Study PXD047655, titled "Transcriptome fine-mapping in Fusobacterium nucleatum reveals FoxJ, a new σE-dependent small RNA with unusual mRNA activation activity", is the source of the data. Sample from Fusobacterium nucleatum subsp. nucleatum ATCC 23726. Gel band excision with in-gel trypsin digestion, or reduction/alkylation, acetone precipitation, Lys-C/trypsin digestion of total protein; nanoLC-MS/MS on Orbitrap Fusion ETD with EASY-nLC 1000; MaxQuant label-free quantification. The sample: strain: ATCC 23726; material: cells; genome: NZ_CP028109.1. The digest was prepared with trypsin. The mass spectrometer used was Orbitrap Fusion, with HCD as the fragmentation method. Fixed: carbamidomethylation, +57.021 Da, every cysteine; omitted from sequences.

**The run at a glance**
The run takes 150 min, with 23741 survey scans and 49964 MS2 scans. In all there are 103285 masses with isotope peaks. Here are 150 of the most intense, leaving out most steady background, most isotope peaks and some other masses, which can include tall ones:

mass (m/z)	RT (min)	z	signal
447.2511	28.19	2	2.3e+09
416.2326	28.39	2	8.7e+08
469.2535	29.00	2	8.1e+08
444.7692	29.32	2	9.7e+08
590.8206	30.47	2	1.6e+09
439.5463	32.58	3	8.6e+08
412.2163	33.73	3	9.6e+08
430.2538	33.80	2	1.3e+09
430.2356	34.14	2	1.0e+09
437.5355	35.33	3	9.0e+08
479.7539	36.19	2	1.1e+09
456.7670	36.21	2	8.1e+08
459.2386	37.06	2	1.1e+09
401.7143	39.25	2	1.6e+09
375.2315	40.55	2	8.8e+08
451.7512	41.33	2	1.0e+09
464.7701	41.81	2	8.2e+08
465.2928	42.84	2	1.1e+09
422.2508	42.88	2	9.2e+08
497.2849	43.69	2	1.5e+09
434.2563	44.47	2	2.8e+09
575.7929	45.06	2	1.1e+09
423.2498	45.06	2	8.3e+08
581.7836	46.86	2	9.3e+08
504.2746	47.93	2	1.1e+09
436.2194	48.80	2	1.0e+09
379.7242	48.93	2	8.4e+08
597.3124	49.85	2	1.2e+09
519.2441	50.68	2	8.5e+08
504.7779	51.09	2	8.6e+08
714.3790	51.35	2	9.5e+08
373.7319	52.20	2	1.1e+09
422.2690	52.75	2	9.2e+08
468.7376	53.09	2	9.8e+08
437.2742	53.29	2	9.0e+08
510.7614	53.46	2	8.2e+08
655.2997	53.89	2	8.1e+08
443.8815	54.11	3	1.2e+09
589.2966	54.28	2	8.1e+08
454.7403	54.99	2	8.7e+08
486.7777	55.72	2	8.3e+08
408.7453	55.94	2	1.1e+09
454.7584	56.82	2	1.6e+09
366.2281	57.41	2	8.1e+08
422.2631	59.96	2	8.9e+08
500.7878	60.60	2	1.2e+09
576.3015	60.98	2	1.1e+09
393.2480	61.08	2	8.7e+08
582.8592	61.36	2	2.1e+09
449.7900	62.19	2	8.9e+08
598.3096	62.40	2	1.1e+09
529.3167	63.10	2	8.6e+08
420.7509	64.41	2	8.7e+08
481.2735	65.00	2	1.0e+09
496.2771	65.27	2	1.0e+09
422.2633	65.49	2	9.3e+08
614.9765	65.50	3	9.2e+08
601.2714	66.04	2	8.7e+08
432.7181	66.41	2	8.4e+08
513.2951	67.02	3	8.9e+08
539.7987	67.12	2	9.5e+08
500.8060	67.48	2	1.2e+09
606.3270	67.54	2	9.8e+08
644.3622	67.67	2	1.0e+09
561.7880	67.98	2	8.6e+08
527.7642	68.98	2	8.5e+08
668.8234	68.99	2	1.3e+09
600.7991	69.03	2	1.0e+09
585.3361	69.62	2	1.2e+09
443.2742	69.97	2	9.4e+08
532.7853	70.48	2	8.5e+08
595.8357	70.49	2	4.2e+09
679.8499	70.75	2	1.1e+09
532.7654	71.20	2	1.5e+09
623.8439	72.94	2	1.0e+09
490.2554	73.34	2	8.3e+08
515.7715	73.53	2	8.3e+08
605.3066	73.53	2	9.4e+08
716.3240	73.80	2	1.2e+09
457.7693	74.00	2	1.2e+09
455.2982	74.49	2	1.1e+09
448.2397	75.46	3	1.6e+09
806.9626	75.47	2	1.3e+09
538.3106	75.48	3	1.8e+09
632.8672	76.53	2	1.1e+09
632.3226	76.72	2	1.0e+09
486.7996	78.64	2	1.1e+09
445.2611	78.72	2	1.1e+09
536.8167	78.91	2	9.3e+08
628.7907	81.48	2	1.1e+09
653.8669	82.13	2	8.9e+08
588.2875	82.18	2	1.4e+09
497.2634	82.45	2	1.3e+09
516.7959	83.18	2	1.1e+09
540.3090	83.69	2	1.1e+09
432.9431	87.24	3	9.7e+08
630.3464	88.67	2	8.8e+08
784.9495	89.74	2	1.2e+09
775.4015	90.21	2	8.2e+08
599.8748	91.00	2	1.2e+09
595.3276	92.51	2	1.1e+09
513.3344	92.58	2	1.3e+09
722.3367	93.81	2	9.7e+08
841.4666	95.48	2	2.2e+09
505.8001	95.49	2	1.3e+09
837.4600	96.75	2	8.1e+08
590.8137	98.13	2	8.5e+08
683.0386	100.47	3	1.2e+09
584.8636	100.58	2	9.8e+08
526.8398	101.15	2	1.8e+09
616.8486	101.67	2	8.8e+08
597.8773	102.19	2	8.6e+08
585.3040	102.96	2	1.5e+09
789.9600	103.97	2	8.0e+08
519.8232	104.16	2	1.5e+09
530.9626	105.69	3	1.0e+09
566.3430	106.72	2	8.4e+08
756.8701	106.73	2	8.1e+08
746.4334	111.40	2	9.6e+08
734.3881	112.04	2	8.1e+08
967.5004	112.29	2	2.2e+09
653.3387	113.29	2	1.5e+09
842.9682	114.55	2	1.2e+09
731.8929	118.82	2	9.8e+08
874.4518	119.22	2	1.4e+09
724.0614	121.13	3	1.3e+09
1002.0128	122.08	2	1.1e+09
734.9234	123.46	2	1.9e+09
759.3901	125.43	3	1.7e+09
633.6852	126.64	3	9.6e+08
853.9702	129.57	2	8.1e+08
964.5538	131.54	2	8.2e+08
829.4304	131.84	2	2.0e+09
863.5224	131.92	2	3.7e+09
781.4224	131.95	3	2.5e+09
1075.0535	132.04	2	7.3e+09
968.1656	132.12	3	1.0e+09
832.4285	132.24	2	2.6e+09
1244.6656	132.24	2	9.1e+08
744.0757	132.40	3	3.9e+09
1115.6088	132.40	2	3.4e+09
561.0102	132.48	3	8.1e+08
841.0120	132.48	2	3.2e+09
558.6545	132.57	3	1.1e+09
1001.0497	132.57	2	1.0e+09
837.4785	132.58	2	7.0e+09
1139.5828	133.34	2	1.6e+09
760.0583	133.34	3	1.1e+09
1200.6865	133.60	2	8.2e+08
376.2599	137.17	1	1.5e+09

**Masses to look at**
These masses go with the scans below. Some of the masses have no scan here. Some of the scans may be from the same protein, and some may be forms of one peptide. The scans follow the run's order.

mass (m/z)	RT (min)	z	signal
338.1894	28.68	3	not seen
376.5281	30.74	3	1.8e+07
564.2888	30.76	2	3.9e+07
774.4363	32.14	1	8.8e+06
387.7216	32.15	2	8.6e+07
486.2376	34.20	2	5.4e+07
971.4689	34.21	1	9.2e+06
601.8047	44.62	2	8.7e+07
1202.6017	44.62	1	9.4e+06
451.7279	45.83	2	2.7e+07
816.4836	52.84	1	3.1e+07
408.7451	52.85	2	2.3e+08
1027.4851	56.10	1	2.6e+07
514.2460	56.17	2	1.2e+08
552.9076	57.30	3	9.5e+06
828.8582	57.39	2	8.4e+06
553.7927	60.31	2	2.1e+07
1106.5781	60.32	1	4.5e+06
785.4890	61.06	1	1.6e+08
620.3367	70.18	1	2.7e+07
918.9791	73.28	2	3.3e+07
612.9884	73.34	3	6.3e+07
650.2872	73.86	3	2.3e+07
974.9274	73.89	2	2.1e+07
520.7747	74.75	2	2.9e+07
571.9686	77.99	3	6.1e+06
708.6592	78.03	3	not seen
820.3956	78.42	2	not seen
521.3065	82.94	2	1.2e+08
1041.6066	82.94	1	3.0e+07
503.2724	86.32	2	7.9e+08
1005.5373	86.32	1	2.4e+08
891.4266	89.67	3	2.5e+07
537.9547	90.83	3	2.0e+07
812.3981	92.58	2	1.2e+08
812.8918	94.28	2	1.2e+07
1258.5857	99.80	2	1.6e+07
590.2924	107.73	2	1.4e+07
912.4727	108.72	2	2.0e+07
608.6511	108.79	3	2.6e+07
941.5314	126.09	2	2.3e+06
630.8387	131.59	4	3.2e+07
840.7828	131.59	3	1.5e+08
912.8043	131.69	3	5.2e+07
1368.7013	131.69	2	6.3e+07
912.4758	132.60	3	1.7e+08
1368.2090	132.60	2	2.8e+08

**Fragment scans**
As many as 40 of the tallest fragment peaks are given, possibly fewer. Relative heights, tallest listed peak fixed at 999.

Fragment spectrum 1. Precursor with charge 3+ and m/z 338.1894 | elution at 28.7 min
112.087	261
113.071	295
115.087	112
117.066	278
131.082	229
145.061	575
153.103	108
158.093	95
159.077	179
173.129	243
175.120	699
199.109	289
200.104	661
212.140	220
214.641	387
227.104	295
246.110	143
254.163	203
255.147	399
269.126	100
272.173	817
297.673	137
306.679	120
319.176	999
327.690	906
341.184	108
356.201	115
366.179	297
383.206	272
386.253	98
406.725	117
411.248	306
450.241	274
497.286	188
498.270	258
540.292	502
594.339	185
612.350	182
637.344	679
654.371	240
Likeliest peptide: ISGTPERPR
Confidence in the match: 99%
Source protein: Large ribosomal subunit protein uL18 (rplR, Q8RIH2)
Peak assignments: 112.087 is imm(R-NH3) | 117.066 is int SG-CO | 131.082 is int GT-CO | 145.061 is int SG | 158.093 is y1-NH3 | 159.077 is int GT | 173.129 is a2 | 175.120 is y1 | 199.109 is int TP | 214.641 is y3++ | 227.104 is int PE | 246.110 is int SGT | 254.163 is y2-H2O | 255.147 is y2-NH3 | 272.173 is y2 | 319.176 is y5-NH3++ | 327.690 is y5++ | 341.184 is b4-H2O | 383.206 is int PER | 406.725 is y7++ | 411.248 is y3-NH3 | 450.241 is y8++ | 540.292 is y4-NH3 | 637.344 is y5-NH3 | 654.371 is y5

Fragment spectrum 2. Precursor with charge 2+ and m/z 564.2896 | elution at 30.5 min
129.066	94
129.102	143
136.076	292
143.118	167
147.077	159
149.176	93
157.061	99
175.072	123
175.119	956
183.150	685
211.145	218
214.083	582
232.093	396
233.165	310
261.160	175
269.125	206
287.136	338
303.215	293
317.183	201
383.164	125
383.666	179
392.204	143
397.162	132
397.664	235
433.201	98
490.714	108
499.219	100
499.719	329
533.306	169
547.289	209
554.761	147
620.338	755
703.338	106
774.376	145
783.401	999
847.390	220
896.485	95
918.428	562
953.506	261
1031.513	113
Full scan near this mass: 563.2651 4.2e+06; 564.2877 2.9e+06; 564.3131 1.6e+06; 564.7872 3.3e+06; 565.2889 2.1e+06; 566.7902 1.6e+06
Likeliest peptide: SSGLYSTEKR
Confidence in the match: 99%
Source protein: Lysine 5,6-aminomutase beta subunit (FN1862, Q8RHX8)
Peak assignments: 136.076 is imm(Y) | 147.077 is a2 | 157.061 is b2-H2O | 175.072 is b2 | 175.119 is y1 | 214.083 is b3-H2O | 232.093 is b3 | 303.215 is y2 | 392.204 is y6++ | 533.306 is y4 | 620.338 is y5 | 783.401 is y6 | 896.485 is y7 | 953.506 is y8

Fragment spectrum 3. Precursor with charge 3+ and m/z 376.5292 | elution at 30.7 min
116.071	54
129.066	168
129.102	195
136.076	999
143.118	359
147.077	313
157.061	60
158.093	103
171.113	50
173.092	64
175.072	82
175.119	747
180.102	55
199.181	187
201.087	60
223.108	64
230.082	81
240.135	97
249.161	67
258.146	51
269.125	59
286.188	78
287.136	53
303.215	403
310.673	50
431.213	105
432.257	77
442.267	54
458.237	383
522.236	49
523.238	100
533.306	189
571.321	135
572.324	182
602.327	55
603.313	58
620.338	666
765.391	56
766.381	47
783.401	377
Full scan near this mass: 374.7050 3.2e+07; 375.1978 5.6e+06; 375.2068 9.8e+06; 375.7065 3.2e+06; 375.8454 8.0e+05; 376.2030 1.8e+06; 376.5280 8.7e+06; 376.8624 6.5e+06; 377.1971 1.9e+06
The same neutral mass as scan 2, in a different charge state and at about the same time. Shared peaks include scan 2's b2, y1, y2, y4, y5 and y6.
Likeliest peptide: SSGLYSTEKR
Confidence in the match: 99%
Source protein: Lysine 5,6-aminomutase beta subunit (FN1862, Q8RHX8)
Peak assignments: 136.076 is imm(Y) | 143.118 is int GL-CO | 147.077 is a2 | 157.061 is b2-H2O | 158.093 is y1-NH3 | 171.113 is int GL | 175.072 is b2 | 175.119 is y1 | 240.135 is int EK-H2O | 258.146 is int EK | 286.188 is y2-NH3 | 303.215 is y2 | 310.673 is y5++ | 432.257 is y3 | 533.306 is y4 | 602.327 is y5-H2O | 603.313 is y5-NH3 | 620.338 is y5 | 765.391 is y6-H2O | 766.381 is y6-NH3 | 783.401 is y6

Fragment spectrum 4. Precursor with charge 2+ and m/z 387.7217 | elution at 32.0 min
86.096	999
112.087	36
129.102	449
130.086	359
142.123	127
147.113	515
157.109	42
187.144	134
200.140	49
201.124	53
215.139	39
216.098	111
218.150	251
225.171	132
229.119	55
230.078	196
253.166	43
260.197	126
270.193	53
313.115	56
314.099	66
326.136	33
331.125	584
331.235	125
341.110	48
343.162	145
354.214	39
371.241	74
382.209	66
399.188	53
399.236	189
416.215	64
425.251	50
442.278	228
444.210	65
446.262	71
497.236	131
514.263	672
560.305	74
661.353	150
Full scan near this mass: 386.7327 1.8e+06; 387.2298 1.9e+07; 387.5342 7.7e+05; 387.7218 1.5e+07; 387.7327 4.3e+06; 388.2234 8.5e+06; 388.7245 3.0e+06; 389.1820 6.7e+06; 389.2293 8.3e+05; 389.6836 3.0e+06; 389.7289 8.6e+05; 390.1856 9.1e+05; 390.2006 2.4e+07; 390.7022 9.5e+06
Likeliest peptide: ITNDLAK
Confidence in the match: 95%
Source protein: Lysine 5,6-aminomutase beta subunit (FN1862, Q8RHX8)
Peak assignments: 86.096 is imm(L/I) | 129.102 is y1-H2O | 130.086 is y1-NH3 | 147.113 is y1 | 187.144 is a2 | 200.140 is y2-H2O | 201.124 is y2-NH3 | 215.139 is b2 | 216.098 is int TN | 218.150 is y2 | 229.119 is int DL | 230.078 is int ND | 313.115 is int TND-H2O | 331.125 is int TND | 331.235 is y3 | 343.162 is int NDL | 416.215 is a4 | 444.210 is b4 | 446.262 is y4 | 560.305 is y5 | 661.353 is y6

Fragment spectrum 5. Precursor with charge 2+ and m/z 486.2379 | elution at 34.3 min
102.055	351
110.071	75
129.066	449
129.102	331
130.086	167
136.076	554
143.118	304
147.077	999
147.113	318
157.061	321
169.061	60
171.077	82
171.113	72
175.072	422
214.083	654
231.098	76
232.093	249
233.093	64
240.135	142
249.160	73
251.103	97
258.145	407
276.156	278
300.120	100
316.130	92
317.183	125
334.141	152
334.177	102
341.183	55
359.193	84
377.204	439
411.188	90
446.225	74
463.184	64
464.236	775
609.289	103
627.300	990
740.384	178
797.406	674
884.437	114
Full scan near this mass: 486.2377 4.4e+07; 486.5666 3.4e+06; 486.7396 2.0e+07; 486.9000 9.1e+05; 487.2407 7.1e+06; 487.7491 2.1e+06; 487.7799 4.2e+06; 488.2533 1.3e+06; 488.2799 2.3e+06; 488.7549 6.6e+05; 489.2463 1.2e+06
Against scan 2, the neutral mass is about 156.10 Da lighter. Shared peaks include that scan's b2 and b3. Shifted by that mass: that scan's y2 to 147.113 (y1 here), y4 to 377.204 (y3 here), y5 to 464.236 (y4 here), y6 to 627.300 (y5 here), y7 to 740.384 (y6 here).
Likeliest peptide: SSGLYSTEK
Confidence in the match: 99%
Source protein: Lysine 5,6-aminomutase beta subunit (FN1862, Q8RHX8)
Peak assignments: 102.055 is imm(E) | 129.102 is y1-H2O | 130.086 is y1-NH3 | 136.076 is imm(Y) | 143.118 is int GL-CO | 147.077 is a2 | 147.113 is y1 | 157.061 is b2-H2O | 171.113 is int GL | 175.072 is b2 | 214.083 is b3-H2O | 231.098 is int TE | 232.093 is b3 | 233.093 is int YS-H2O | 251.103 is int YS | 258.145 is y2-H2O | 276.156 is y2 | 334.177 is int GLY | 359.193 is y3-H2O | 377.204 is y3 | 446.225 is y4-H2O | 464.236 is y4 | 609.289 is y5-H2O | 627.300 is y5 | 740.384 is y6 | 797.406 is y7 | 884.437 is y8

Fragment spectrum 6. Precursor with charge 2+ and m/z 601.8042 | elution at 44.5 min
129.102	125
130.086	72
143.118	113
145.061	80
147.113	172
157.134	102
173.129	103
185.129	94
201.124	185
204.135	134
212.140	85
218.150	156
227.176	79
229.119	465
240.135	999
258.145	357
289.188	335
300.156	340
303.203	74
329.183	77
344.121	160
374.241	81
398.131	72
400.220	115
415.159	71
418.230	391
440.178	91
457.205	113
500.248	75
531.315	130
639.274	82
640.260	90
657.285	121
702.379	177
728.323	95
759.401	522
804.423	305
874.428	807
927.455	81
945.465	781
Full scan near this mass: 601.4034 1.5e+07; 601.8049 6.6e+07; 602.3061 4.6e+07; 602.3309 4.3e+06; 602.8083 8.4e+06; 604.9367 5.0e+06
Likeliest peptide: GSIAN[Deamidated]GGNIEAAK
Confidence in the match: 99%
Source protein: Large ribosomal subunit protein uL18 (rplR, Q8RIH2)
Peak assignments: 129.102 is y1-H2O | 130.086 is y1-NH3 | 145.061 is b2 | 147.113 is y1 | 157.134 is int IA-CO | 185.129 is int IA | 201.124 is y2-NH3 | 218.150 is y2 | 240.135 is b3-H2O | 258.145 is b3 | 289.188 is y3 | 300.156 is int IAN[Deamidated] | 329.183 is b4 | 344.121 is int N[Deamidated]GGN | 400.220 is y4-H2O | 418.230 is y4 | 531.315 is y5 | 702.379 is y7 | 759.401 is y8 | 874.428 is y9 | 927.455 is y10-H2O | 945.465 is y10

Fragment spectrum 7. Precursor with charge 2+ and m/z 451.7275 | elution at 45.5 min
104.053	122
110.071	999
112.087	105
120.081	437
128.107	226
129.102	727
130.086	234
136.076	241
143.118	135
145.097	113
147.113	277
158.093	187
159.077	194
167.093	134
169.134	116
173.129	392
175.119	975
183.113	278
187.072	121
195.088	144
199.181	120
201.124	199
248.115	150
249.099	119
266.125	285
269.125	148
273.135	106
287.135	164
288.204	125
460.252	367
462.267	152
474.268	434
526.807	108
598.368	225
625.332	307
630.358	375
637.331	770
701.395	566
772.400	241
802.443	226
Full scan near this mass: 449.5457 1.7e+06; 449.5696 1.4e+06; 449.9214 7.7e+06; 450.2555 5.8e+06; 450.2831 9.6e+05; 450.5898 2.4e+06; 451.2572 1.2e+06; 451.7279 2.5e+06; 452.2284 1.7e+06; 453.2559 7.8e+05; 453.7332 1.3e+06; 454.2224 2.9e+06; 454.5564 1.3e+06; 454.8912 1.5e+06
Likeliest peptide: AGHYGLER
Confidence in the match: 65%
Alternative assignments: anything else - 35%
Source protein: Lysine 5,6-aminomutase beta subunit (FN1862, Q8RHX8), if the peptide is right
Peak assignments: 110.071 is imm(H) | 112.087 is imm(R-NH3) | 136.076 is imm(Y) | 158.093 is y1-NH3 | 175.119 is y1 | 248.115 is b3-H2O | 266.125 is b3 | 287.135 is y2-NH3 | 474.268 is y4 | 637.331 is y5

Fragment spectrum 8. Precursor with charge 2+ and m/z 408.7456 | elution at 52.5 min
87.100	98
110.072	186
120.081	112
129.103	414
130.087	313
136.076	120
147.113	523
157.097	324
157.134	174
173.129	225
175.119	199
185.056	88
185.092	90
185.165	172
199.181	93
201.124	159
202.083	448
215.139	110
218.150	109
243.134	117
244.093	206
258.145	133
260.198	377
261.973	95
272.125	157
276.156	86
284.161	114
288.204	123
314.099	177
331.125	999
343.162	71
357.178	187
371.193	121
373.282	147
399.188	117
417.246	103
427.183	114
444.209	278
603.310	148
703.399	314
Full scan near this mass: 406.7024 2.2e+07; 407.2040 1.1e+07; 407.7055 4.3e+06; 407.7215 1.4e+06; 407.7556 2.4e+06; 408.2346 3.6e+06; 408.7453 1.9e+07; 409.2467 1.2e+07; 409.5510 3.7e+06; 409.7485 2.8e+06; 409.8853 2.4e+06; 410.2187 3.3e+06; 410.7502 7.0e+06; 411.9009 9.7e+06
Likeliest peptide: ISNELLK
Confidence in the match: 95%
Source protein: Glycogen synthase (glgA, Q8RF65)
Peak assignments: 129.103 is y1-H2O | 130.087 is y1-NH3 | 147.113 is y1 | 173.129 is a2 | 201.124 is b2 | 260.198 is y2 | 331.125 is int SNE | 357.178 is int NEL | 373.282 is y3 | 427.183 is b4-NH3 | 444.209 is b4 | 703.399 is y6

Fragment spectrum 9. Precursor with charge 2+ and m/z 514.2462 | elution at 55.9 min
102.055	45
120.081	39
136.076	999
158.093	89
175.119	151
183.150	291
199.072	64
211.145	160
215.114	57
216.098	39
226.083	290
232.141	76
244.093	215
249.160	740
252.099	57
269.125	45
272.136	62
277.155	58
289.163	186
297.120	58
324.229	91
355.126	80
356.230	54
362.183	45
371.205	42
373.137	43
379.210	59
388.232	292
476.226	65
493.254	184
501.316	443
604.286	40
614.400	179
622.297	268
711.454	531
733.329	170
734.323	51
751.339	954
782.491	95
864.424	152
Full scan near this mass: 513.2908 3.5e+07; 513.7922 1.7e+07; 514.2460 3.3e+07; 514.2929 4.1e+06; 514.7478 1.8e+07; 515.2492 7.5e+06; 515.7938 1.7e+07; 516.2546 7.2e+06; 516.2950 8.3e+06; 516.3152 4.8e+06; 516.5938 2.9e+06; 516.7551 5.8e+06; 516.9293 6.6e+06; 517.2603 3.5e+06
Likeliest peptide: YIEENFGR
Confidence in the match: 99%
Source protein: Lysine 5,6-aminomutase beta subunit (FN1862, Q8RHX8)
Peak assignments: 102.055 is imm(E) | 120.081 is imm(F) | 136.076 is imm(Y) | 158.093 is y1-NH3 | 175.119 is y1 | 215.114 is y2-NH3 | 232.141 is y2 | 249.160 is a2 | 277.155 is b2 | 355.126 is int EEN-H2O | 362.183 is y3-NH3 | 373.137 is int EEN | 379.210 is y3 | 476.226 is y4-NH3 | 493.254 is y4 | 604.286 is y5-H2O | 622.297 is y5 | 733.329 is y6-H2O | 751.339 is y6 | 864.424 is y7
Further peaks fit a co-eluting peptide: ENAPIIVGGR (2+), giving 244.093 is b2 | 289.163 is y3 | 388.232 is y4 | 501.316 is y5 | 614.400 is y6 | 711.454 is y7 | 782.491 is y8

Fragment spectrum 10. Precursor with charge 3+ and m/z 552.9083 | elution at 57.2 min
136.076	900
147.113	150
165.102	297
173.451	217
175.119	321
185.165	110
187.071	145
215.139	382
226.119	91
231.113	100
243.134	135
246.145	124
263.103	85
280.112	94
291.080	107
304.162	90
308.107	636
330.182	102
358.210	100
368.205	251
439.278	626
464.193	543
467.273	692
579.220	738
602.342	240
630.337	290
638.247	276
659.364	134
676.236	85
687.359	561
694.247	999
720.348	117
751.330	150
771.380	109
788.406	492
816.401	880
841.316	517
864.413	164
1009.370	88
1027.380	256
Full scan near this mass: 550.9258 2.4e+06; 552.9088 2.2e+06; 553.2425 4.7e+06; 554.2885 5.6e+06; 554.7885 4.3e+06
Likeliest peptide: RPNVYGEFDDCER
Confidence in the match: 99%
Source protein: Glycogen synthase (glgA, Q8RF65)
Peak assignments: 136.076 is imm(Y) | 175.119 is y1 | 187.071 is int GE | 263.103 is int FD | 304.162 is y2 | 368.205 is b3 | 439.278 is a4 | 464.193 is y3 | 467.273 is b4 | 579.220 is y4 | 602.342 is a5 | 630.337 is b5 | 659.364 is a6 | 676.236 is y5-H2O | 687.359 is b6 | 694.247 is y5 | 788.406 is a7 | 816.401 is b7 | 841.316 is y6 | 1009.370 is y8-H2O | 1027.380 is y8

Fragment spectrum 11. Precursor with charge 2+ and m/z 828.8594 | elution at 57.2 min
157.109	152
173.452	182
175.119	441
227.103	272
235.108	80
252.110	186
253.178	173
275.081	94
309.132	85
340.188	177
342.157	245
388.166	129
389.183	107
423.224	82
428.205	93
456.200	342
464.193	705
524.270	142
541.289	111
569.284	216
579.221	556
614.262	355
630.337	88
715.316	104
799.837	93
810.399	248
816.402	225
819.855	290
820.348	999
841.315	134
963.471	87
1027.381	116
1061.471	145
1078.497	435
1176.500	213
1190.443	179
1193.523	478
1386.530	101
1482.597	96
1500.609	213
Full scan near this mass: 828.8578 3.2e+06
Same neutral mass as scan 10, in a different charge state and at about the same time. Recurring here: that scan's b5, b7, y1, y3, y4, y6 and y8.
Likeliest peptide: RPNVYGEFDDCER
Confidence in the match: 99%
Source protein: Glycogen synthase (glgA, Q8RF65)
Peak assignments: 157.109 is y1-H2O | 175.119 is y1 | 464.193 is y3 | 579.221 is y4 | 630.337 is b5 | 816.402 is b7 | 819.855 is precursor-H2O++ | 820.348 is precursor-NH3++ | 841.315 is y6 | 963.471 is b8 | 1027.381 is y8 | 1061.471 is b9-NH3 | 1078.497 is b9 | 1176.500 is b10-NH3 | 1190.443 is y9 | 1193.523 is b10 | 1386.530 is y11-NH3 | 1482.597 is b12 | 1500.609 is y12

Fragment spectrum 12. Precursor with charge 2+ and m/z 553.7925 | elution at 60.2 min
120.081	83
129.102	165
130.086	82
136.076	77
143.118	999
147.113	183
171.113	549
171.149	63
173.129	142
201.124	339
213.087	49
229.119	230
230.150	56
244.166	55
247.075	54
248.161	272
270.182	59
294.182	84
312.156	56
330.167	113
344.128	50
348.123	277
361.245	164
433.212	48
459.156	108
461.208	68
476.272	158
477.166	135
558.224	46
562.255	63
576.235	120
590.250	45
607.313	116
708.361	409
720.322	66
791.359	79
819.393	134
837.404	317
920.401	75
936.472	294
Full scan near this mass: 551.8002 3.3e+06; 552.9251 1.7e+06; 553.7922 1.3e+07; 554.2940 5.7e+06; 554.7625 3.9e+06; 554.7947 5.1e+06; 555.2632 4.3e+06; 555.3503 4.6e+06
Likeliest peptide: AVVETMDITK
Confidence in the match: 99%
Source protein: Glycogen synthase (glgA, Q8RF65)
Peak assignments: 129.102 is y1-H2O | 130.086 is y1-NH3 | 143.118 is a2 | 147.113 is y1 | 171.113 is b2 | 201.124 is int VE-CO | 229.119 is int VE | 230.150 is y2-H2O | 247.075 is int MD | 248.161 is y2 | 270.182 is b3 | 312.156 is int VET-H2O | 330.167 is int VET | 348.123 is int TMD | 361.245 is y3 | 461.208 is int VETM | 476.272 is y4 | 477.166 is int ETMD | 607.313 is y5 | 708.361 is y6 | 819.393 is y7-H2O | 837.404 is y7 | 936.472 is y8

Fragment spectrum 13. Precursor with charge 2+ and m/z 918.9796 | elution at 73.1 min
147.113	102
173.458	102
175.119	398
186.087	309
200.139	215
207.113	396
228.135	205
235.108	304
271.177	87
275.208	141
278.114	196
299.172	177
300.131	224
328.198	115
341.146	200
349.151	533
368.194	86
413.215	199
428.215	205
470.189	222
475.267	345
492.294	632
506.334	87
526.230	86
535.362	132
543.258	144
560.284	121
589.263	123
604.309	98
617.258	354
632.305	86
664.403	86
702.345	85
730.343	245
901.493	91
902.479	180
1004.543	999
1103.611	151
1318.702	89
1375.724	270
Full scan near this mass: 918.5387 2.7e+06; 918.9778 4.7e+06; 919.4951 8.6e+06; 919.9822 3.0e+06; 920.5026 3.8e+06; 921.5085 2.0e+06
Likeliest peptide: AYNLGSQVPNEEFIKK
Confidence in the match: 99%
Source protein: Lysine 5,6-aminomutase beta subunit (FN1862, Q8RHX8)
Peak assignments: 147.113 is y1 | 207.113 is a2 | 235.108 is b2 | 275.208 is y2 | 341.146 is int PNE | 349.151 is b3 | 470.189 is int PNEE | 535.362 is y4 | 589.263 is b6-NH3 | 617.258 is int PNEEF | 664.403 is y5 | 730.343 is int PNEEFI | 1004.543 is y8 | 1103.611 is y9 | 1318.702 is y11 | 1375.724 is y12

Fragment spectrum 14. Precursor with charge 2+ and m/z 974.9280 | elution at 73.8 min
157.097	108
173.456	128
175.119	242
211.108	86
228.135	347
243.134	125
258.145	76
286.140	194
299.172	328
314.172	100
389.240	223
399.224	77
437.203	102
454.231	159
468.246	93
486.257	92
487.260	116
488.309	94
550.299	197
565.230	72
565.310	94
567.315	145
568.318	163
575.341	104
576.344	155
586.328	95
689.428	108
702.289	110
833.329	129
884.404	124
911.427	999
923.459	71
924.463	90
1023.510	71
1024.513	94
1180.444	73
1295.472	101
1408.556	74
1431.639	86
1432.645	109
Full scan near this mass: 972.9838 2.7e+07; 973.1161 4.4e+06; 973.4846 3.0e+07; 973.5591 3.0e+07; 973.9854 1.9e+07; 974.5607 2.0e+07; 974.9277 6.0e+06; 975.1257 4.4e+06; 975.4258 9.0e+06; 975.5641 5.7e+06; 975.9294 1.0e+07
Likeliest peptide: VQALEIDTMDMHECEK
Confidence in the match: 99%
Source protein: Lysine 5,6-aminomutase beta subunit (FN1862, Q8RHX8)
Peak assignments: 211.108 is b2-NH3 | 228.135 is b2 | 258.145 is y2-H2O | 299.172 is b3 | 314.172 is int ALE | 565.230 is y4 | 702.289 is y5 | 833.329 is y6 | 1180.444 is y9 | 1295.472 is y10 | 1408.556 is y11

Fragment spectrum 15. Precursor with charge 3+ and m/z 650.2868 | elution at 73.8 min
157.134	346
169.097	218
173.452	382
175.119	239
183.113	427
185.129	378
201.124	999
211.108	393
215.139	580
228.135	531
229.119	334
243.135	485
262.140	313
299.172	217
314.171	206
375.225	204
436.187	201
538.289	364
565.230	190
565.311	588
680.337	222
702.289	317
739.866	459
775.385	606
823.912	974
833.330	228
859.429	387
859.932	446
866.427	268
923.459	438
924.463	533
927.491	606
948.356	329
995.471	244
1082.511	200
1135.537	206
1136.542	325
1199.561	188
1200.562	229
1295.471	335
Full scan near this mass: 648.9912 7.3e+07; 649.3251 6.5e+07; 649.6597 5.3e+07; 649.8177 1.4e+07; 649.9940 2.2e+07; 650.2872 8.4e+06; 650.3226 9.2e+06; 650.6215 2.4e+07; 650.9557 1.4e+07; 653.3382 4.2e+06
Same neutral mass as scan 14, at another charge and at about the same time. The peaks in common include that scan's b2, b3, y4, y5, y6 and y10.
Likeliest peptide: VQALEIDTMDMHECEK
Confidence in the match: 99%
Source protein: Lysine 5,6-aminomutase beta subunit (FN1862, Q8RHX8)
Peak assignments: 211.108 is b2-NH3 | 228.135 is b2 | 299.172 is b3 | 436.187 is y3 | 565.230 is y4 | 702.289 is y5 | 833.330 is y6 | 948.356 is y7 | 1295.471 is y10
Further peaks fit a co-eluting peptide: VGFEDNVYIDK (2+), giving 262.140 is y2 | 375.225 is y3 | 538.289 is y4 | 866.427 is y7 | 995.471 is y8 | 1199.561 is y10

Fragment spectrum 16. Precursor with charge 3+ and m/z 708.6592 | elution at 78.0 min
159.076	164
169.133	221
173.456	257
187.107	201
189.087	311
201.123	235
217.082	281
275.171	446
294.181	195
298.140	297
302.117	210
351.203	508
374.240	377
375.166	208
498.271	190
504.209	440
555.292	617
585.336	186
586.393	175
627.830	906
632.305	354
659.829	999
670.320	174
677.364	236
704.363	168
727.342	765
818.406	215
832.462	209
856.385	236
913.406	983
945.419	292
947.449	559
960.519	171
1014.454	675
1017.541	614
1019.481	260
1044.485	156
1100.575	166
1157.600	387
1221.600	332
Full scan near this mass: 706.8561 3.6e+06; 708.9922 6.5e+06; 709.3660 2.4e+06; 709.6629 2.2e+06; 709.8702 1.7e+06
Likeliest peptide: DTVKPYNEYTGEGDGFGFK
Confidence in the match: 99%
Source protein: Glycogen synthase (glgA, Q8RF65)
Peak assignments: 159.076 is int TG | 189.087 is a2 | 201.123 is int TV | 217.082 is b2 | 294.181 is y2 | 298.140 is b3-H2O | 351.203 is y3 | 375.166 is int PYN | 498.271 is y4 | 504.209 is int PYNE | 555.292 is y5 | 670.320 is y6 | 704.363 is b6 | 727.342 is y7 | 818.406 is b7 | 856.385 is y8 | 913.406 is y9 | 947.449 is b8 | 1014.454 is y10
Further peaks fit a co-eluting peptide: VPGM[Oxidation]GGAMDLVVGAK (2+), giving 275.171 is y3 | 374.240 is y4 | 586.393 is y6 | 832.462 is y8 | 945.419 is b10 | 960.519 is y10 | 1017.541 is y11 | 1044.485 is b11 | 1221.600 is y13

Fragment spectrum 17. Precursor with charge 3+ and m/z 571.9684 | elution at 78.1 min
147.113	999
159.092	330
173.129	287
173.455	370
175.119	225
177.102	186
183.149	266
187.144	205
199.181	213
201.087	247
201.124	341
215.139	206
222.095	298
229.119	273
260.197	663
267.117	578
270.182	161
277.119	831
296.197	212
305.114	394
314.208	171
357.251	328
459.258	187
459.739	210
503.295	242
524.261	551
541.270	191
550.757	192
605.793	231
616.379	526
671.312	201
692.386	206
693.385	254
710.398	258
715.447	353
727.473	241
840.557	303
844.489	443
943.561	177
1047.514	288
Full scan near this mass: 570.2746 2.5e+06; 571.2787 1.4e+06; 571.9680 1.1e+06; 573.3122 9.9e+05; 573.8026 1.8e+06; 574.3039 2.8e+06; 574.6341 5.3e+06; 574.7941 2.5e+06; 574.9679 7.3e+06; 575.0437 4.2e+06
Likeliest peptide: MYHRPNVWQEIIK
Confidence in the match: 90%
Source protein: Glycogen synthase (glgA, Q8RF65)
Peak assignments: 147.113 is y1 | 159.092 is imm(W) | 187.144 is y3++ | 260.197 is y2 | 267.117 is a2 | 671.312 is b10++ | 710.398 is y11++
Further peaks fit a co-eluting peptide: EAVEVLLQSR (2+), giving 175.119 is y1 | 201.087 is b2 | 503.295 is y4 | 616.379 is y5 | 715.447 is y6 | 844.489 is y7 | 943.561 is y8

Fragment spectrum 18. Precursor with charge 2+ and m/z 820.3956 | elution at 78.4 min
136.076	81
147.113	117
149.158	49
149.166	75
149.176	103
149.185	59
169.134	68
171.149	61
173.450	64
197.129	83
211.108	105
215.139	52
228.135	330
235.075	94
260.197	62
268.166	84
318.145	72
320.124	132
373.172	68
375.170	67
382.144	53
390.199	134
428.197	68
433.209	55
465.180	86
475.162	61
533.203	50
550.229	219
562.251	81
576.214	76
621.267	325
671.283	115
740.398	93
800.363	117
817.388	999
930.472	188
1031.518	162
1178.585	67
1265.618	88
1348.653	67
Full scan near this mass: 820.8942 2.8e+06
Likeliest peptide: VQM[Oxidation]SFTLPVACNEK
Confidence in the match: 99%
Source protein: Lysine 5,6-aminomutase beta subunit (FN1862, Q8RHX8)
Peak assignments: 147.113 is y1 | 169.134 is int PV-CO | 197.129 is int PV | 211.108 is b2-NH3 | 215.139 is int TL | 228.135 is b2 | 235.075 is int M[Oxidation]S | 268.166 is int PVA | 373.172 is y3-NH3 | 375.170 is b3 | 382.144 is int M[Oxidation]SF | 390.199 is y3 | 428.197 is int PVAC | 475.162 is int ACNE | 533.203 is y4-NH3 | 550.229 is y4 | 621.267 is y5 | 671.283 is int PVACNE | 800.363 is y7-NH3 | 817.388 is y7 | 930.472 is y8 | 1031.518 is y9 | 1178.585 is y10 | 1265.618 is y11 | 1348.653 is y12-CH4SO

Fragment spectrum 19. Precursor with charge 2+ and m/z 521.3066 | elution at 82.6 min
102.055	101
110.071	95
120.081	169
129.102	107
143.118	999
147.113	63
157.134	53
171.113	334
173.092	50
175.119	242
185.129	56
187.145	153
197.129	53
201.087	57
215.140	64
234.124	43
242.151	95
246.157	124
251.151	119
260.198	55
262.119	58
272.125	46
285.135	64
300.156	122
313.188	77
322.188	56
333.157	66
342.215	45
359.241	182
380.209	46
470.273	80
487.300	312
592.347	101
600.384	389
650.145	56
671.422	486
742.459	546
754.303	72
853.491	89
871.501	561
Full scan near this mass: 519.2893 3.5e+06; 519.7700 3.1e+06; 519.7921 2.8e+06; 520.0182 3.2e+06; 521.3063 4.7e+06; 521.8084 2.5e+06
Likeliest peptide: GIEAALQLAR
Confidence in the match: 99%
Source protein: Lysine 5,6-aminomutase beta subunit (FN1862, Q8RHX8)
Peak assignments: 102.055 is imm(E) | 143.118 is a2 | 157.134 is int AL-CO | 171.113 is b2 | 173.092 is int EA-CO | 175.119 is y1 | 185.129 is int AL | 201.087 is int EA | 242.151 is int LQ | 246.157 is y2 | 272.125 is int EAA | 300.156 is b3 | 313.188 is int ALQ | 342.215 is y3-NH3 | 359.241 is y3 | 470.273 is y4-NH3 | 487.300 is y4 | 600.384 is y5 | 671.422 is y6 | 742.459 is y7 | 853.491 is y8-H2O | 871.501 is y8

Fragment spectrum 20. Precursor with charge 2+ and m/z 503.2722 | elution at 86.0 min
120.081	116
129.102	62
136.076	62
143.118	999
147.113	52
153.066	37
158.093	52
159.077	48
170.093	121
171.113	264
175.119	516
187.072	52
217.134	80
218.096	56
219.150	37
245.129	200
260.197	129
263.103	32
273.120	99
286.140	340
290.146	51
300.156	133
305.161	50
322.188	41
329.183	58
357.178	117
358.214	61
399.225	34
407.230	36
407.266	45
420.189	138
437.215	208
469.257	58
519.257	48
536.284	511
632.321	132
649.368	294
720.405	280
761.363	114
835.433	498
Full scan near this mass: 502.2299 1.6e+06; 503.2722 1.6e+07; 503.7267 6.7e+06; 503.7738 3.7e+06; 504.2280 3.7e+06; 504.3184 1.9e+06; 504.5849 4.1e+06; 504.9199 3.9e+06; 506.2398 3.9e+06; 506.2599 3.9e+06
Likeliest peptide: GIDAIVFDR
Confidence in the match: 99%
Source protein: Large ribosomal subunit protein uL18 (rplR, Q8RIH2)
Peak assignments: 120.081 is imm(F) | 143.118 is a2 | 158.093 is y1-NH3 | 159.077 is int DA-CO | 171.113 is b2 | 175.119 is y1 | 187.072 is int DA | 263.103 is int FD | 273.120 is y2-NH3 | 286.140 is b3 | 290.146 is y2 | 300.156 is int IDA | 329.183 is a4 | 357.178 is b4 | 399.225 is int DAIV | 420.189 is y3-NH3 | 437.215 is y3 | 519.257 is y4-NH3 | 536.284 is y4 | 649.368 is y5 | 720.405 is y6 | 835.433 is y7

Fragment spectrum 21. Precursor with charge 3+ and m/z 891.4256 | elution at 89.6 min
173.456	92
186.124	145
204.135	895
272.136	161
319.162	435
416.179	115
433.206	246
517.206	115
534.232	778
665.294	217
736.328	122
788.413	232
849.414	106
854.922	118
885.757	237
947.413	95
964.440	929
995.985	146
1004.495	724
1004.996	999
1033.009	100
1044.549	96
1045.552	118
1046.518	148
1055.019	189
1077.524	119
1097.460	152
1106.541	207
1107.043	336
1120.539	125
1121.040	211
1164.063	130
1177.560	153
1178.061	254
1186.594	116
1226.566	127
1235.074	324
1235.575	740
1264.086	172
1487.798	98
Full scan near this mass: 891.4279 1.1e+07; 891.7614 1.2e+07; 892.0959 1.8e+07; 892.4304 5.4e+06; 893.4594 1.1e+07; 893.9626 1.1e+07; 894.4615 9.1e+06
Likeliest peptide: RDFDTTLDLTQIRPYGDTMNDGK
Confidence in the match: 99%
Source protein: Lysine 5,6-aminomutase beta subunit (FN1862, Q8RHX8)
Peak assignments: 186.124 is y2-H2O | 204.135 is y2 | 272.136 is b2 | 319.162 is y3 | 416.179 is y4-NH3 | 433.206 is y4 | 517.206 is b4-NH3 | 534.232 is b4 | 665.294 is y6 | 736.328 is b6 | 788.413 is b13++ | 849.414 is b7 | 854.922 is y15++ | 885.757 is precursor-NH3+++ | 947.413 is b8-NH3 | 964.440 is b8 | 995.985 is b17-NH3++ | 1004.495 is b17++ | 1004.996 is b17++ 13C | 1055.019 is b18++ | 1077.524 is b9 | 1097.460 is y10 | 1120.539 is b19++ | 1121.040 is b19++ 13C | 1177.560 is b20++ | 1178.061 is b20++ 13C | 1226.566 is b21-NH3++ | 1235.074 is b21++ | 1235.575 is b21++ 13C

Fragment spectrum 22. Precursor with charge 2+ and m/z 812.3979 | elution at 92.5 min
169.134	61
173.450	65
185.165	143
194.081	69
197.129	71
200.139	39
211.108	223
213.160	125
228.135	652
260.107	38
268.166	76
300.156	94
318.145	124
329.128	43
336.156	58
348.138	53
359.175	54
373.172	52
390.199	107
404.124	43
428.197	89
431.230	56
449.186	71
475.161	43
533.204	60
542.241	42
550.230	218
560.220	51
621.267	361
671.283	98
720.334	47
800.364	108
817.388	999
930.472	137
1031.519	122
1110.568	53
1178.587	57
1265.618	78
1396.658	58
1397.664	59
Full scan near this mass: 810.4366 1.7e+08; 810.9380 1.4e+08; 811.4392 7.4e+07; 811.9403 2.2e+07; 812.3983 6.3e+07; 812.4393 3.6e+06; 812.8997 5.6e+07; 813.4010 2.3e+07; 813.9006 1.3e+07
Compared with scan 18, this peptide measures about 16.00 Da lighter. Shared peaks include that scan's y3, y4, y5, y7, y8, y9, y10 and y11. Shifted by that mass: scan 18's b3 to 359.175.
Likeliest peptide: VQMSFTLPVACNEK
Confidence in the match: 99%
Source protein: Lysine 5,6-aminomutase beta subunit (FN1862, Q8RHX8)
Peak assignments: 169.134 is int PV-CO | 197.129 is int PV | 200.139 is a2 | 211.108 is b2-NH3 | 228.135 is b2 | 260.107 is int QM | 268.166 is int PVA | 318.145 is int SFT-H2O | 336.156 is int SFT | 359.175 is b3 | 373.172 is y3-NH3 | 390.199 is y3 | 404.124 is int CNE | 428.197 is b4-H2O | 475.161 is int ACNE | 533.204 is y4-NH3 | 542.241 is int PVACN | 550.230 is y4 | 621.267 is y5 | 671.283 is int PVACNE | 720.334 is y6 | 800.364 is y7-NH3 | 817.388 is y7 | 930.472 is y8 | 1031.519 is y9 | 1178.587 is y10 | 1265.618 is y11 | 1396.658 is y12 | 1397.664 is y12 13C

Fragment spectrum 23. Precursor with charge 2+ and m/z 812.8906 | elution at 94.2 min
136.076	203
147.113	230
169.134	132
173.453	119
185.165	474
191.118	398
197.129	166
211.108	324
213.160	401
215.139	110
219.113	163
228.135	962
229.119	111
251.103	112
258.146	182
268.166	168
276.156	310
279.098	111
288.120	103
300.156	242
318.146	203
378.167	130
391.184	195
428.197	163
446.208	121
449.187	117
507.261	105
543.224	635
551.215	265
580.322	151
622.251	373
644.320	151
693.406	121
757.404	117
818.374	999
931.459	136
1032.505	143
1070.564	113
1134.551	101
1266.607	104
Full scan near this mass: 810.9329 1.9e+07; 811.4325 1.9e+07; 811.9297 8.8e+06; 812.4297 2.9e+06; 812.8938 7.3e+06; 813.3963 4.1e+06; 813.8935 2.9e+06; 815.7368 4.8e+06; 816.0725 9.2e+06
Compared with scan 22, the neutral mass is about 0.99 Da heavier. Recurring here: that scan's b2. Moved by the same mass: that scan's y3 to 391.184, y4 to 551.215, y5 to 622.251, y7 to 818.374, y8 to 931.459.
Likeliest peptide: VQMSFTLPVACN[Deamidated]EK
Confidence in the match: 99%
Source protein: Lysine 5,6-aminomutase beta subunit (FN1862, Q8RHX8)
Peak assignments: 147.113 is y1 | 169.134 is int PV-CO | 197.129 is int PV | 211.108 is b2-NH3 | 215.139 is int TL | 228.135 is b2 | 258.146 is y2-H2O | 268.166 is int PVA | 276.156 is y2 | 391.184 is y3 | 428.197 is b4-H2O | 446.208 is b4 | 543.224 is int PVACN[Deamidated] | 551.215 is y4 | 622.251 is y5 | 818.374 is y7 | 931.459 is y8 | 1032.505 is y9 | 1266.607 is y11

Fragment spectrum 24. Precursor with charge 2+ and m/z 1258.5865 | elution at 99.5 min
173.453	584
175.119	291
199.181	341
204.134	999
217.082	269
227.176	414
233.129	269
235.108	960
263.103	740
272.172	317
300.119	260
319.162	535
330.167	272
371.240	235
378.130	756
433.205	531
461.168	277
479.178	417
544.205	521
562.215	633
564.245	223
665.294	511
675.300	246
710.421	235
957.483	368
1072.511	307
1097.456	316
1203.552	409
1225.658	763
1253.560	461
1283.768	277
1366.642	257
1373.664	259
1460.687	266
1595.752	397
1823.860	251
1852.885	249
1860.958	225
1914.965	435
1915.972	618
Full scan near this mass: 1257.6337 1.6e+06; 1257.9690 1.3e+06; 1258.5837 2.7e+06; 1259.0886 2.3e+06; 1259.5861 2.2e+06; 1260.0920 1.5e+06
Relative to scan 21, the neutral mass is about 156.10 Da lighter. Shared peaks include scan 21's y2, y3, y4, y6 and y10. Moved by the same mass: scan 21's b4 to 378.130 (b3 here).
Likeliest peptide: DFDTTLDLTQIRPYGDTMNDGK
Confidence in the match: 99%
Source protein: Lysine 5,6-aminomutase beta subunit (FN1862, Q8RHX8)
Peak assignments: 204.134 is y2 | 217.082 is int DT | 235.108 is a2 | 263.103 is b2 | 319.162 is y3 | 330.167 is int TLD | 378.130 is b3 | 433.205 is y4 | 461.168 is b4-H2O | 479.178 is b4 | 562.215 is b5-H2O | 564.245 is y5 | 665.294 is y6 | 675.300 is b6-H2O | 1097.456 is y10 | 1253.560 is y11 | 1366.642 is y12 | 1595.752 is y14 | 1823.860 is y16

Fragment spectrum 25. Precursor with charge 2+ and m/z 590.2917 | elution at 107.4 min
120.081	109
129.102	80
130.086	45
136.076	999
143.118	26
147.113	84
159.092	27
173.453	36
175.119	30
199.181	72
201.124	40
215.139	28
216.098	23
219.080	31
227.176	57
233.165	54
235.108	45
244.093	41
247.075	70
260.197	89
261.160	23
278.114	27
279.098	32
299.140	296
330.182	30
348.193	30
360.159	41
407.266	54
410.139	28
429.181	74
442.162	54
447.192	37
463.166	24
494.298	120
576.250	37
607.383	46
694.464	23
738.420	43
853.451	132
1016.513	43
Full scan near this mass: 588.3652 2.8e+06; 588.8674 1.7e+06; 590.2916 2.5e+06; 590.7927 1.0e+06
Likeliest peptide: YYDMISFLK
Confidence in the match: 99%
Source protein: Glycogen synthase (glgA, Q8RF65)
Peak assignments: 120.081 is imm(F) | 129.102 is y1-H2O | 130.086 is y1-NH3 | 136.076 is imm(Y) | 147.113 is y1 | 201.124 is int IS | 219.080 is int DM-CO | 233.165 is int FL-CO | 235.108 is int SF | 247.075 is int DM | 260.197 is y2 | 261.160 is int FL | 279.098 is int YD | 299.140 is a2 | 330.182 is int ISF-H2O | 348.193 is int ISF | 360.159 is int DMI | 407.266 is y3 | 410.139 is int YDM | 442.162 is b3 | 447.192 is int DMIS | 494.298 is y4 | 607.383 is y5 | 738.420 is y6 | 853.451 is y7 | 1016.513 is y8

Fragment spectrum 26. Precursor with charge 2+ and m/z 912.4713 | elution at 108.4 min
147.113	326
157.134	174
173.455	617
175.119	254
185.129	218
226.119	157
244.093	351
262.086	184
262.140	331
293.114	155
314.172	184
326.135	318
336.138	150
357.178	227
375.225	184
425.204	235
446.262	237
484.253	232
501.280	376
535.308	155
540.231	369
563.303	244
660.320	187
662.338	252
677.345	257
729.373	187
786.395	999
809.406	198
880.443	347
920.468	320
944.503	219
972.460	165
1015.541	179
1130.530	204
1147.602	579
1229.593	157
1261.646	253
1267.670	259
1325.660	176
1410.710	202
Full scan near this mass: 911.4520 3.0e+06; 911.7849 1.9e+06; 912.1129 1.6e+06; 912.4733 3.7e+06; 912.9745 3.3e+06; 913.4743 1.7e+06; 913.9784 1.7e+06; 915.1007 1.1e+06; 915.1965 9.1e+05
Likeliest peptide: KMGFVNPAVAFSEALDK
Confidence in the match: 99%
Source protein: Lysine 5,6-aminomutase beta subunit (FN1862, Q8RHX8)
Peak assignments: 147.113 is y1 | 262.140 is y2 | 314.172 is int EAL | 336.138 is int MGF | 375.225 is y3 | 446.262 is y4 | 535.308 is a5 | 563.303 is b5 | 660.320 is b6-NH3 | 662.338 is y6 | 677.345 is b6 | 809.406 is y7 | 880.443 is y8 | 944.503 is b9 | 1015.541 is b10 | 1147.602 is y11 | 1261.646 is y12

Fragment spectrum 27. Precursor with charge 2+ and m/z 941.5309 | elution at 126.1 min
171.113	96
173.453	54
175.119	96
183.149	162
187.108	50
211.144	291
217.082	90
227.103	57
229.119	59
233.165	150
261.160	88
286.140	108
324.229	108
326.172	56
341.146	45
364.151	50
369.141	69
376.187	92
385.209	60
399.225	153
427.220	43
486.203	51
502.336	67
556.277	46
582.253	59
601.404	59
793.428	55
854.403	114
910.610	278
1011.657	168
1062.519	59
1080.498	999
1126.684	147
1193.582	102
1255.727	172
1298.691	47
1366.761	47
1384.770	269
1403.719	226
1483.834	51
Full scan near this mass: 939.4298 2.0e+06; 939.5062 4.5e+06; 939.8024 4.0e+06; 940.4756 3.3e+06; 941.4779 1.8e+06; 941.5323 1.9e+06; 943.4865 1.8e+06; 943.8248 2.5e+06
Likeliest peptide: LGLDVEEDTPLVVIITR
Confidence in the match: 98%
Source protein: a variant or close relative of Glycogen synthase (glgA, Q8RF65)
Peak assignments: 171.113 is b2 | 175.119 is y1 | 286.140 is int GLD | 385.209 is int GLDV | 399.225 is b4 | 427.220 is int DTPL | 502.336 is y4 | 601.404 is y5 | 910.610 is y8 | 1011.657 is y9 | 1126.684 is y10 | 1255.727 is y11 | 1366.761 is y12-H2O | 1384.770 is y12 | 1483.834 is y13

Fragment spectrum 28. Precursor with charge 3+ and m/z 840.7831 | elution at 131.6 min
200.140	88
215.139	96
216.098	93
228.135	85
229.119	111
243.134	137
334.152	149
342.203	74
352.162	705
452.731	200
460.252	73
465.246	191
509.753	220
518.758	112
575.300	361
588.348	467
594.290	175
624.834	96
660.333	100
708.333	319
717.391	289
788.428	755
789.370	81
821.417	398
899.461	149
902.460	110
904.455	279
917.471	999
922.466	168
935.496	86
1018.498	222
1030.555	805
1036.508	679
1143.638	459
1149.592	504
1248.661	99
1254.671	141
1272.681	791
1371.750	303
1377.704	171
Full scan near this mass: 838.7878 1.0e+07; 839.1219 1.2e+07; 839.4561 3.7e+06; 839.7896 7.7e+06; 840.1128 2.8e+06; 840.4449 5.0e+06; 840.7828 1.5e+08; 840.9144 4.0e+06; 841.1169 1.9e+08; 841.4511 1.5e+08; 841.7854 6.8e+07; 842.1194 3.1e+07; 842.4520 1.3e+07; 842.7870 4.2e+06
Likeliest peptide: DVHIENLTNLVELLEAEGLRDK
Confidence in the match: 99%
Source protein: Lysine 5,6-aminomutase beta subunit (FN1862, Q8RHX8)
Peak assignments: 200.140 is int NL-CO | 215.139 is int LT | 216.098 is int TN | 228.135 is int NL | 229.119 is int VE | 243.134 is int IE | 334.152 is b3-H2O | 342.203 is int LVE | 352.162 is b3 | 452.731 is b8-H2O++ | 465.246 is b4 | 509.753 is b9-H2O++ | 518.758 is b9++ | 575.300 is b10++ | 588.348 is y5 | 594.290 is b5 | 624.834 is b11++ | 708.333 is b6 | 717.391 is y6 | 788.428 is y7 | 821.417 is b7 | 899.461 is y8-H2O | 904.455 is b8-H2O | 917.471 is y8 | 922.466 is b8 | 1018.498 is b9-H2O | 1030.555 is y9 | 1036.508 is b9 | 1143.638 is y10 | 1149.592 is b10 | 1248.661 is b11 | 1254.671 is y11-H2O | 1272.681 is y11 | 1371.750 is y12 | 1377.704 is b12

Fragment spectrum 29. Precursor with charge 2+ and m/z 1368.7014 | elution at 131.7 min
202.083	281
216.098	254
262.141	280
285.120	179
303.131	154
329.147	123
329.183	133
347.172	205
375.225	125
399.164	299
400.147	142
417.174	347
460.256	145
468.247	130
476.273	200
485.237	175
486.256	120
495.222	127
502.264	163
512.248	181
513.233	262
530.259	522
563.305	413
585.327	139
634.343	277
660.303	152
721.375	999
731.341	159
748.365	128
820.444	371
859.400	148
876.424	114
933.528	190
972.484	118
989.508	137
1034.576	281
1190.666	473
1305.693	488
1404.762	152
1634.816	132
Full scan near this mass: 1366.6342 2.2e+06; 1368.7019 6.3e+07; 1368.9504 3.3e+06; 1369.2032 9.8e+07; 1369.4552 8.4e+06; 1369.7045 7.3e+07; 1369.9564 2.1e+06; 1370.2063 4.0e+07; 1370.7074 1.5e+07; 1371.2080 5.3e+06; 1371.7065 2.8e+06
Likeliest peptide: SNTNIFAQLIDDVN[Deamidated]GVTLVSASTIDK
Confidence in the match: 99%
Source protein: Large ribosomal subunit protein uL18 (rplR, Q8RIH2)
Peak assignments: 202.083 is b2 | 216.098 is int NT | 262.141 is y2 | 285.120 is b3-H2O | 303.131 is b3 | 329.183 is int TNI | 347.172 is int FAQ | 375.225 is y3 | 399.164 is b4-H2O | 400.147 is b4-NH3 | 417.174 is b4 | 460.256 is int IFAQ | 476.273 is y4 | 502.264 is a5 | 512.248 is b5-H2O | 513.233 is b5-NH3 | 530.259 is b5 | 563.305 is y5 | 634.343 is y6 | 660.303 is b6-NH3 | 721.375 is y7 | 731.341 is b7-NH3 | 748.365 is b7 | 820.444 is y8 | 859.400 is b8-NH3 | 876.424 is b8 | 933.528 is y9 | 972.484 is b9-NH3 | 989.508 is b9 | 1034.576 is y10 | 1190.666 is y12 | 1305.693 is y13 | 1404.762 is y14 | 1634.816 is y16

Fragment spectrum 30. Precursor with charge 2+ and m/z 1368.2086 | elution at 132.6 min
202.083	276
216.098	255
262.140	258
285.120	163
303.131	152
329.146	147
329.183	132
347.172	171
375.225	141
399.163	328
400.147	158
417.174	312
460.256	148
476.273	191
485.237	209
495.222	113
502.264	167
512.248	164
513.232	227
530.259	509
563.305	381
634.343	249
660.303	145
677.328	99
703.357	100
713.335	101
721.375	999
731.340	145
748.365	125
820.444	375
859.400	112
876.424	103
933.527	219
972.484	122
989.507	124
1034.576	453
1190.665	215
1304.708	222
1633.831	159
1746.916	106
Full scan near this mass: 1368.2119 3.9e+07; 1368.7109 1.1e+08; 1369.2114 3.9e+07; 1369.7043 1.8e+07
Relative to scan 29, this peptide measures about 0.99 Da lighter. Shared peaks include scan 29's y4, y5, y6, y7, y8, y9, y10 and y12. Moved by the same mass: that scan's y13 to 1304.708, y16 to 1633.831.
Likeliest peptide: SNTNIFAQLIDDVNGVTLVSASTIDK
Confidence in the match: 99%
Source protein: Large ribosomal subunit protein uL18 (rplR, Q8RIH2)
Peak assignments: 202.083 is b2 | 216.098 is int NT | 262.140 is y2 | 285.120 is b3-H2O | 303.131 is b3 | 329.146 is int DVN | 329.183 is int TNI | 347.172 is int FAQ | 375.225 is y3 | 399.163 is b4-H2O | 400.147 is b4-NH3 | 417.174 is b4 | 460.256 is int IFAQ | 476.273 is y4 | 502.264 is a5 | 512.248 is b5-H2O | 513.232 is b5-NH3 | 530.259 is b5 | 563.305 is y5 | 634.343 is y6 | 660.303 is b6-NH3 | 677.328 is b6 | 721.375 is y7 | 731.340 is b7-NH3 | 748.365 is b7 | 820.444 is y8 | 859.400 is b8-NH3 | 876.424 is b8 | 933.527 is y9 | 972.484 is b9-NH3 | 989.507 is b9 | 1034.576 is y10 | 1190.665 is y12 | 1304.708 is y13 | 1633.831 is y16 | 1746.916 is y17

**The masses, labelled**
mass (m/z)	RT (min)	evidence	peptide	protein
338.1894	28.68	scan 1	ISGTPERPR	rplR
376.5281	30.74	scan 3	SSGLYSTEKR	FN1862
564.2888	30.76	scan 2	SSGLYSTEKR	FN1862
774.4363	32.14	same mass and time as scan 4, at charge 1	ITNDLAK	FN1862
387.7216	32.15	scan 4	ITNDLAK	FN1862
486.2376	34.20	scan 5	SSGLYSTEK	FN1862
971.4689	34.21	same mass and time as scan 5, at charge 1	SSGLYSTEK	FN1862
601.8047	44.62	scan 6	GSIAN[Deamidated]GGNIEAAK	rplR
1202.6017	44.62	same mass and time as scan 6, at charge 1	GSIAN[Deamidated]GGNIEAAK	rplR
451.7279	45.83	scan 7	AGHYGLER (uncertain)	FN1862, if the peptide is right
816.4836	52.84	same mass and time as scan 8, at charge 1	ISNELLK	glgA
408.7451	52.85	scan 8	ISNELLK	glgA
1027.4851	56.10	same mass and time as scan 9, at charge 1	YIEENFGR	FN1862
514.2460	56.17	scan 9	YIEENFGR	FN1862
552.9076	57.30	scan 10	RPNVYGEFDDCER	glgA
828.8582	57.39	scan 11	RPNVYGEFDDCER	glgA
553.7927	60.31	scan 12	AVVETMDITK	glgA
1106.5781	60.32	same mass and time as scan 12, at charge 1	AVVETMDITK	glgA
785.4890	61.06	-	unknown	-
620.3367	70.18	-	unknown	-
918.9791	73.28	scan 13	AYNLGSQVPNEEFIKK	FN1862
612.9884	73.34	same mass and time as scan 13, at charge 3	AYNLGSQVPNEEFIKK	FN1862
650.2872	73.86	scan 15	VQALEIDTMDMHECEK	FN1862
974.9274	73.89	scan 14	VQALEIDTMDMHECEK	FN1862
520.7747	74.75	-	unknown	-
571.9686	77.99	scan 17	MYHRPNVWQEIIK	glgA
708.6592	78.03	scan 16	DTVKPYNEYTGEGDGFGFK	glgA
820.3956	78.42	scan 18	VQM[Oxidation]SFTLPVACNEK	FN1862
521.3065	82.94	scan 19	GIEAALQLAR	FN1862
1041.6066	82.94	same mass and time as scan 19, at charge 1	GIEAALQLAR	FN1862
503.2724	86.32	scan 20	GIDAIVFDR	rplR
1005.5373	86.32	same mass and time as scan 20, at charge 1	GIDAIVFDR	rplR
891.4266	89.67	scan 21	RDFDTTLDLTQIRPYGDTMNDGK	FN1862
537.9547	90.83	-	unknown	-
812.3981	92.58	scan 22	VQMSFTLPVACNEK	FN1862
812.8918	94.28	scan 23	VQMSFTLPVACN[Deamidated]EK	FN1862
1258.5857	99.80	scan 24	DFDTTLDLTQIRPYGDTMNDGK	FN1862
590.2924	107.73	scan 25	YYDMISFLK	glgA
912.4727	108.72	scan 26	KMGFVNPAVAFSEALDK	FN1862
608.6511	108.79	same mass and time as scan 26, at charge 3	KMGFVNPAVAFSEALDK	FN1862
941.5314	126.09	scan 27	LGLDVEEDTPLVVIITR	a variant or close relative of glgA
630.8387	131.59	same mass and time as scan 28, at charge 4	DVHIENLTNLVELLEAEGLRDK	FN1862
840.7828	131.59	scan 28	DVHIENLTNLVELLEAEGLRDK	FN1862
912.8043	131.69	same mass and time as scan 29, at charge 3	SNTNIFAQLIDDVN[Deamidated]GVTLVSASTIDK	rplR
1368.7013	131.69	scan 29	SNTNIFAQLIDDVN[Deamidated]GVTLVSASTIDK	rplR
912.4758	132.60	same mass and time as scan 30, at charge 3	SNTNIFAQLIDDVNGVTLVSASTIDK	rplR
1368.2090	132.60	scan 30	SNTNIFAQLIDDVNGVTLVSASTIDK	rplR

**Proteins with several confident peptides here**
- Scans 1, 6, 20, 29 and 30: 4 peptides of Large ribosomal subunit protein uL18 (rplR, Q8RIH2). These scans cover residues 22-30, 36-61, 65-77 and 91-99 of its 122 residues.
- Scans 2, 3, 4, 5, 9, 13, 14, 15, 18, 19, 21, 22, 23, 24, 26 and 28: 12 peptides of Lysine 5,6-aminomutase beta subunit (FN1862, Q8RHX8). These scans cover residues 2-74, 96-119, 160-175, 194-215 and 225-231 of its 263 residues. Scan 7 may belong here too.
- Scans 8, 10, 11, 12, 16, 17, 25 and 27: 7 peptides of Glycogen synthase (glgA, Q8RF65) or of its close relatives.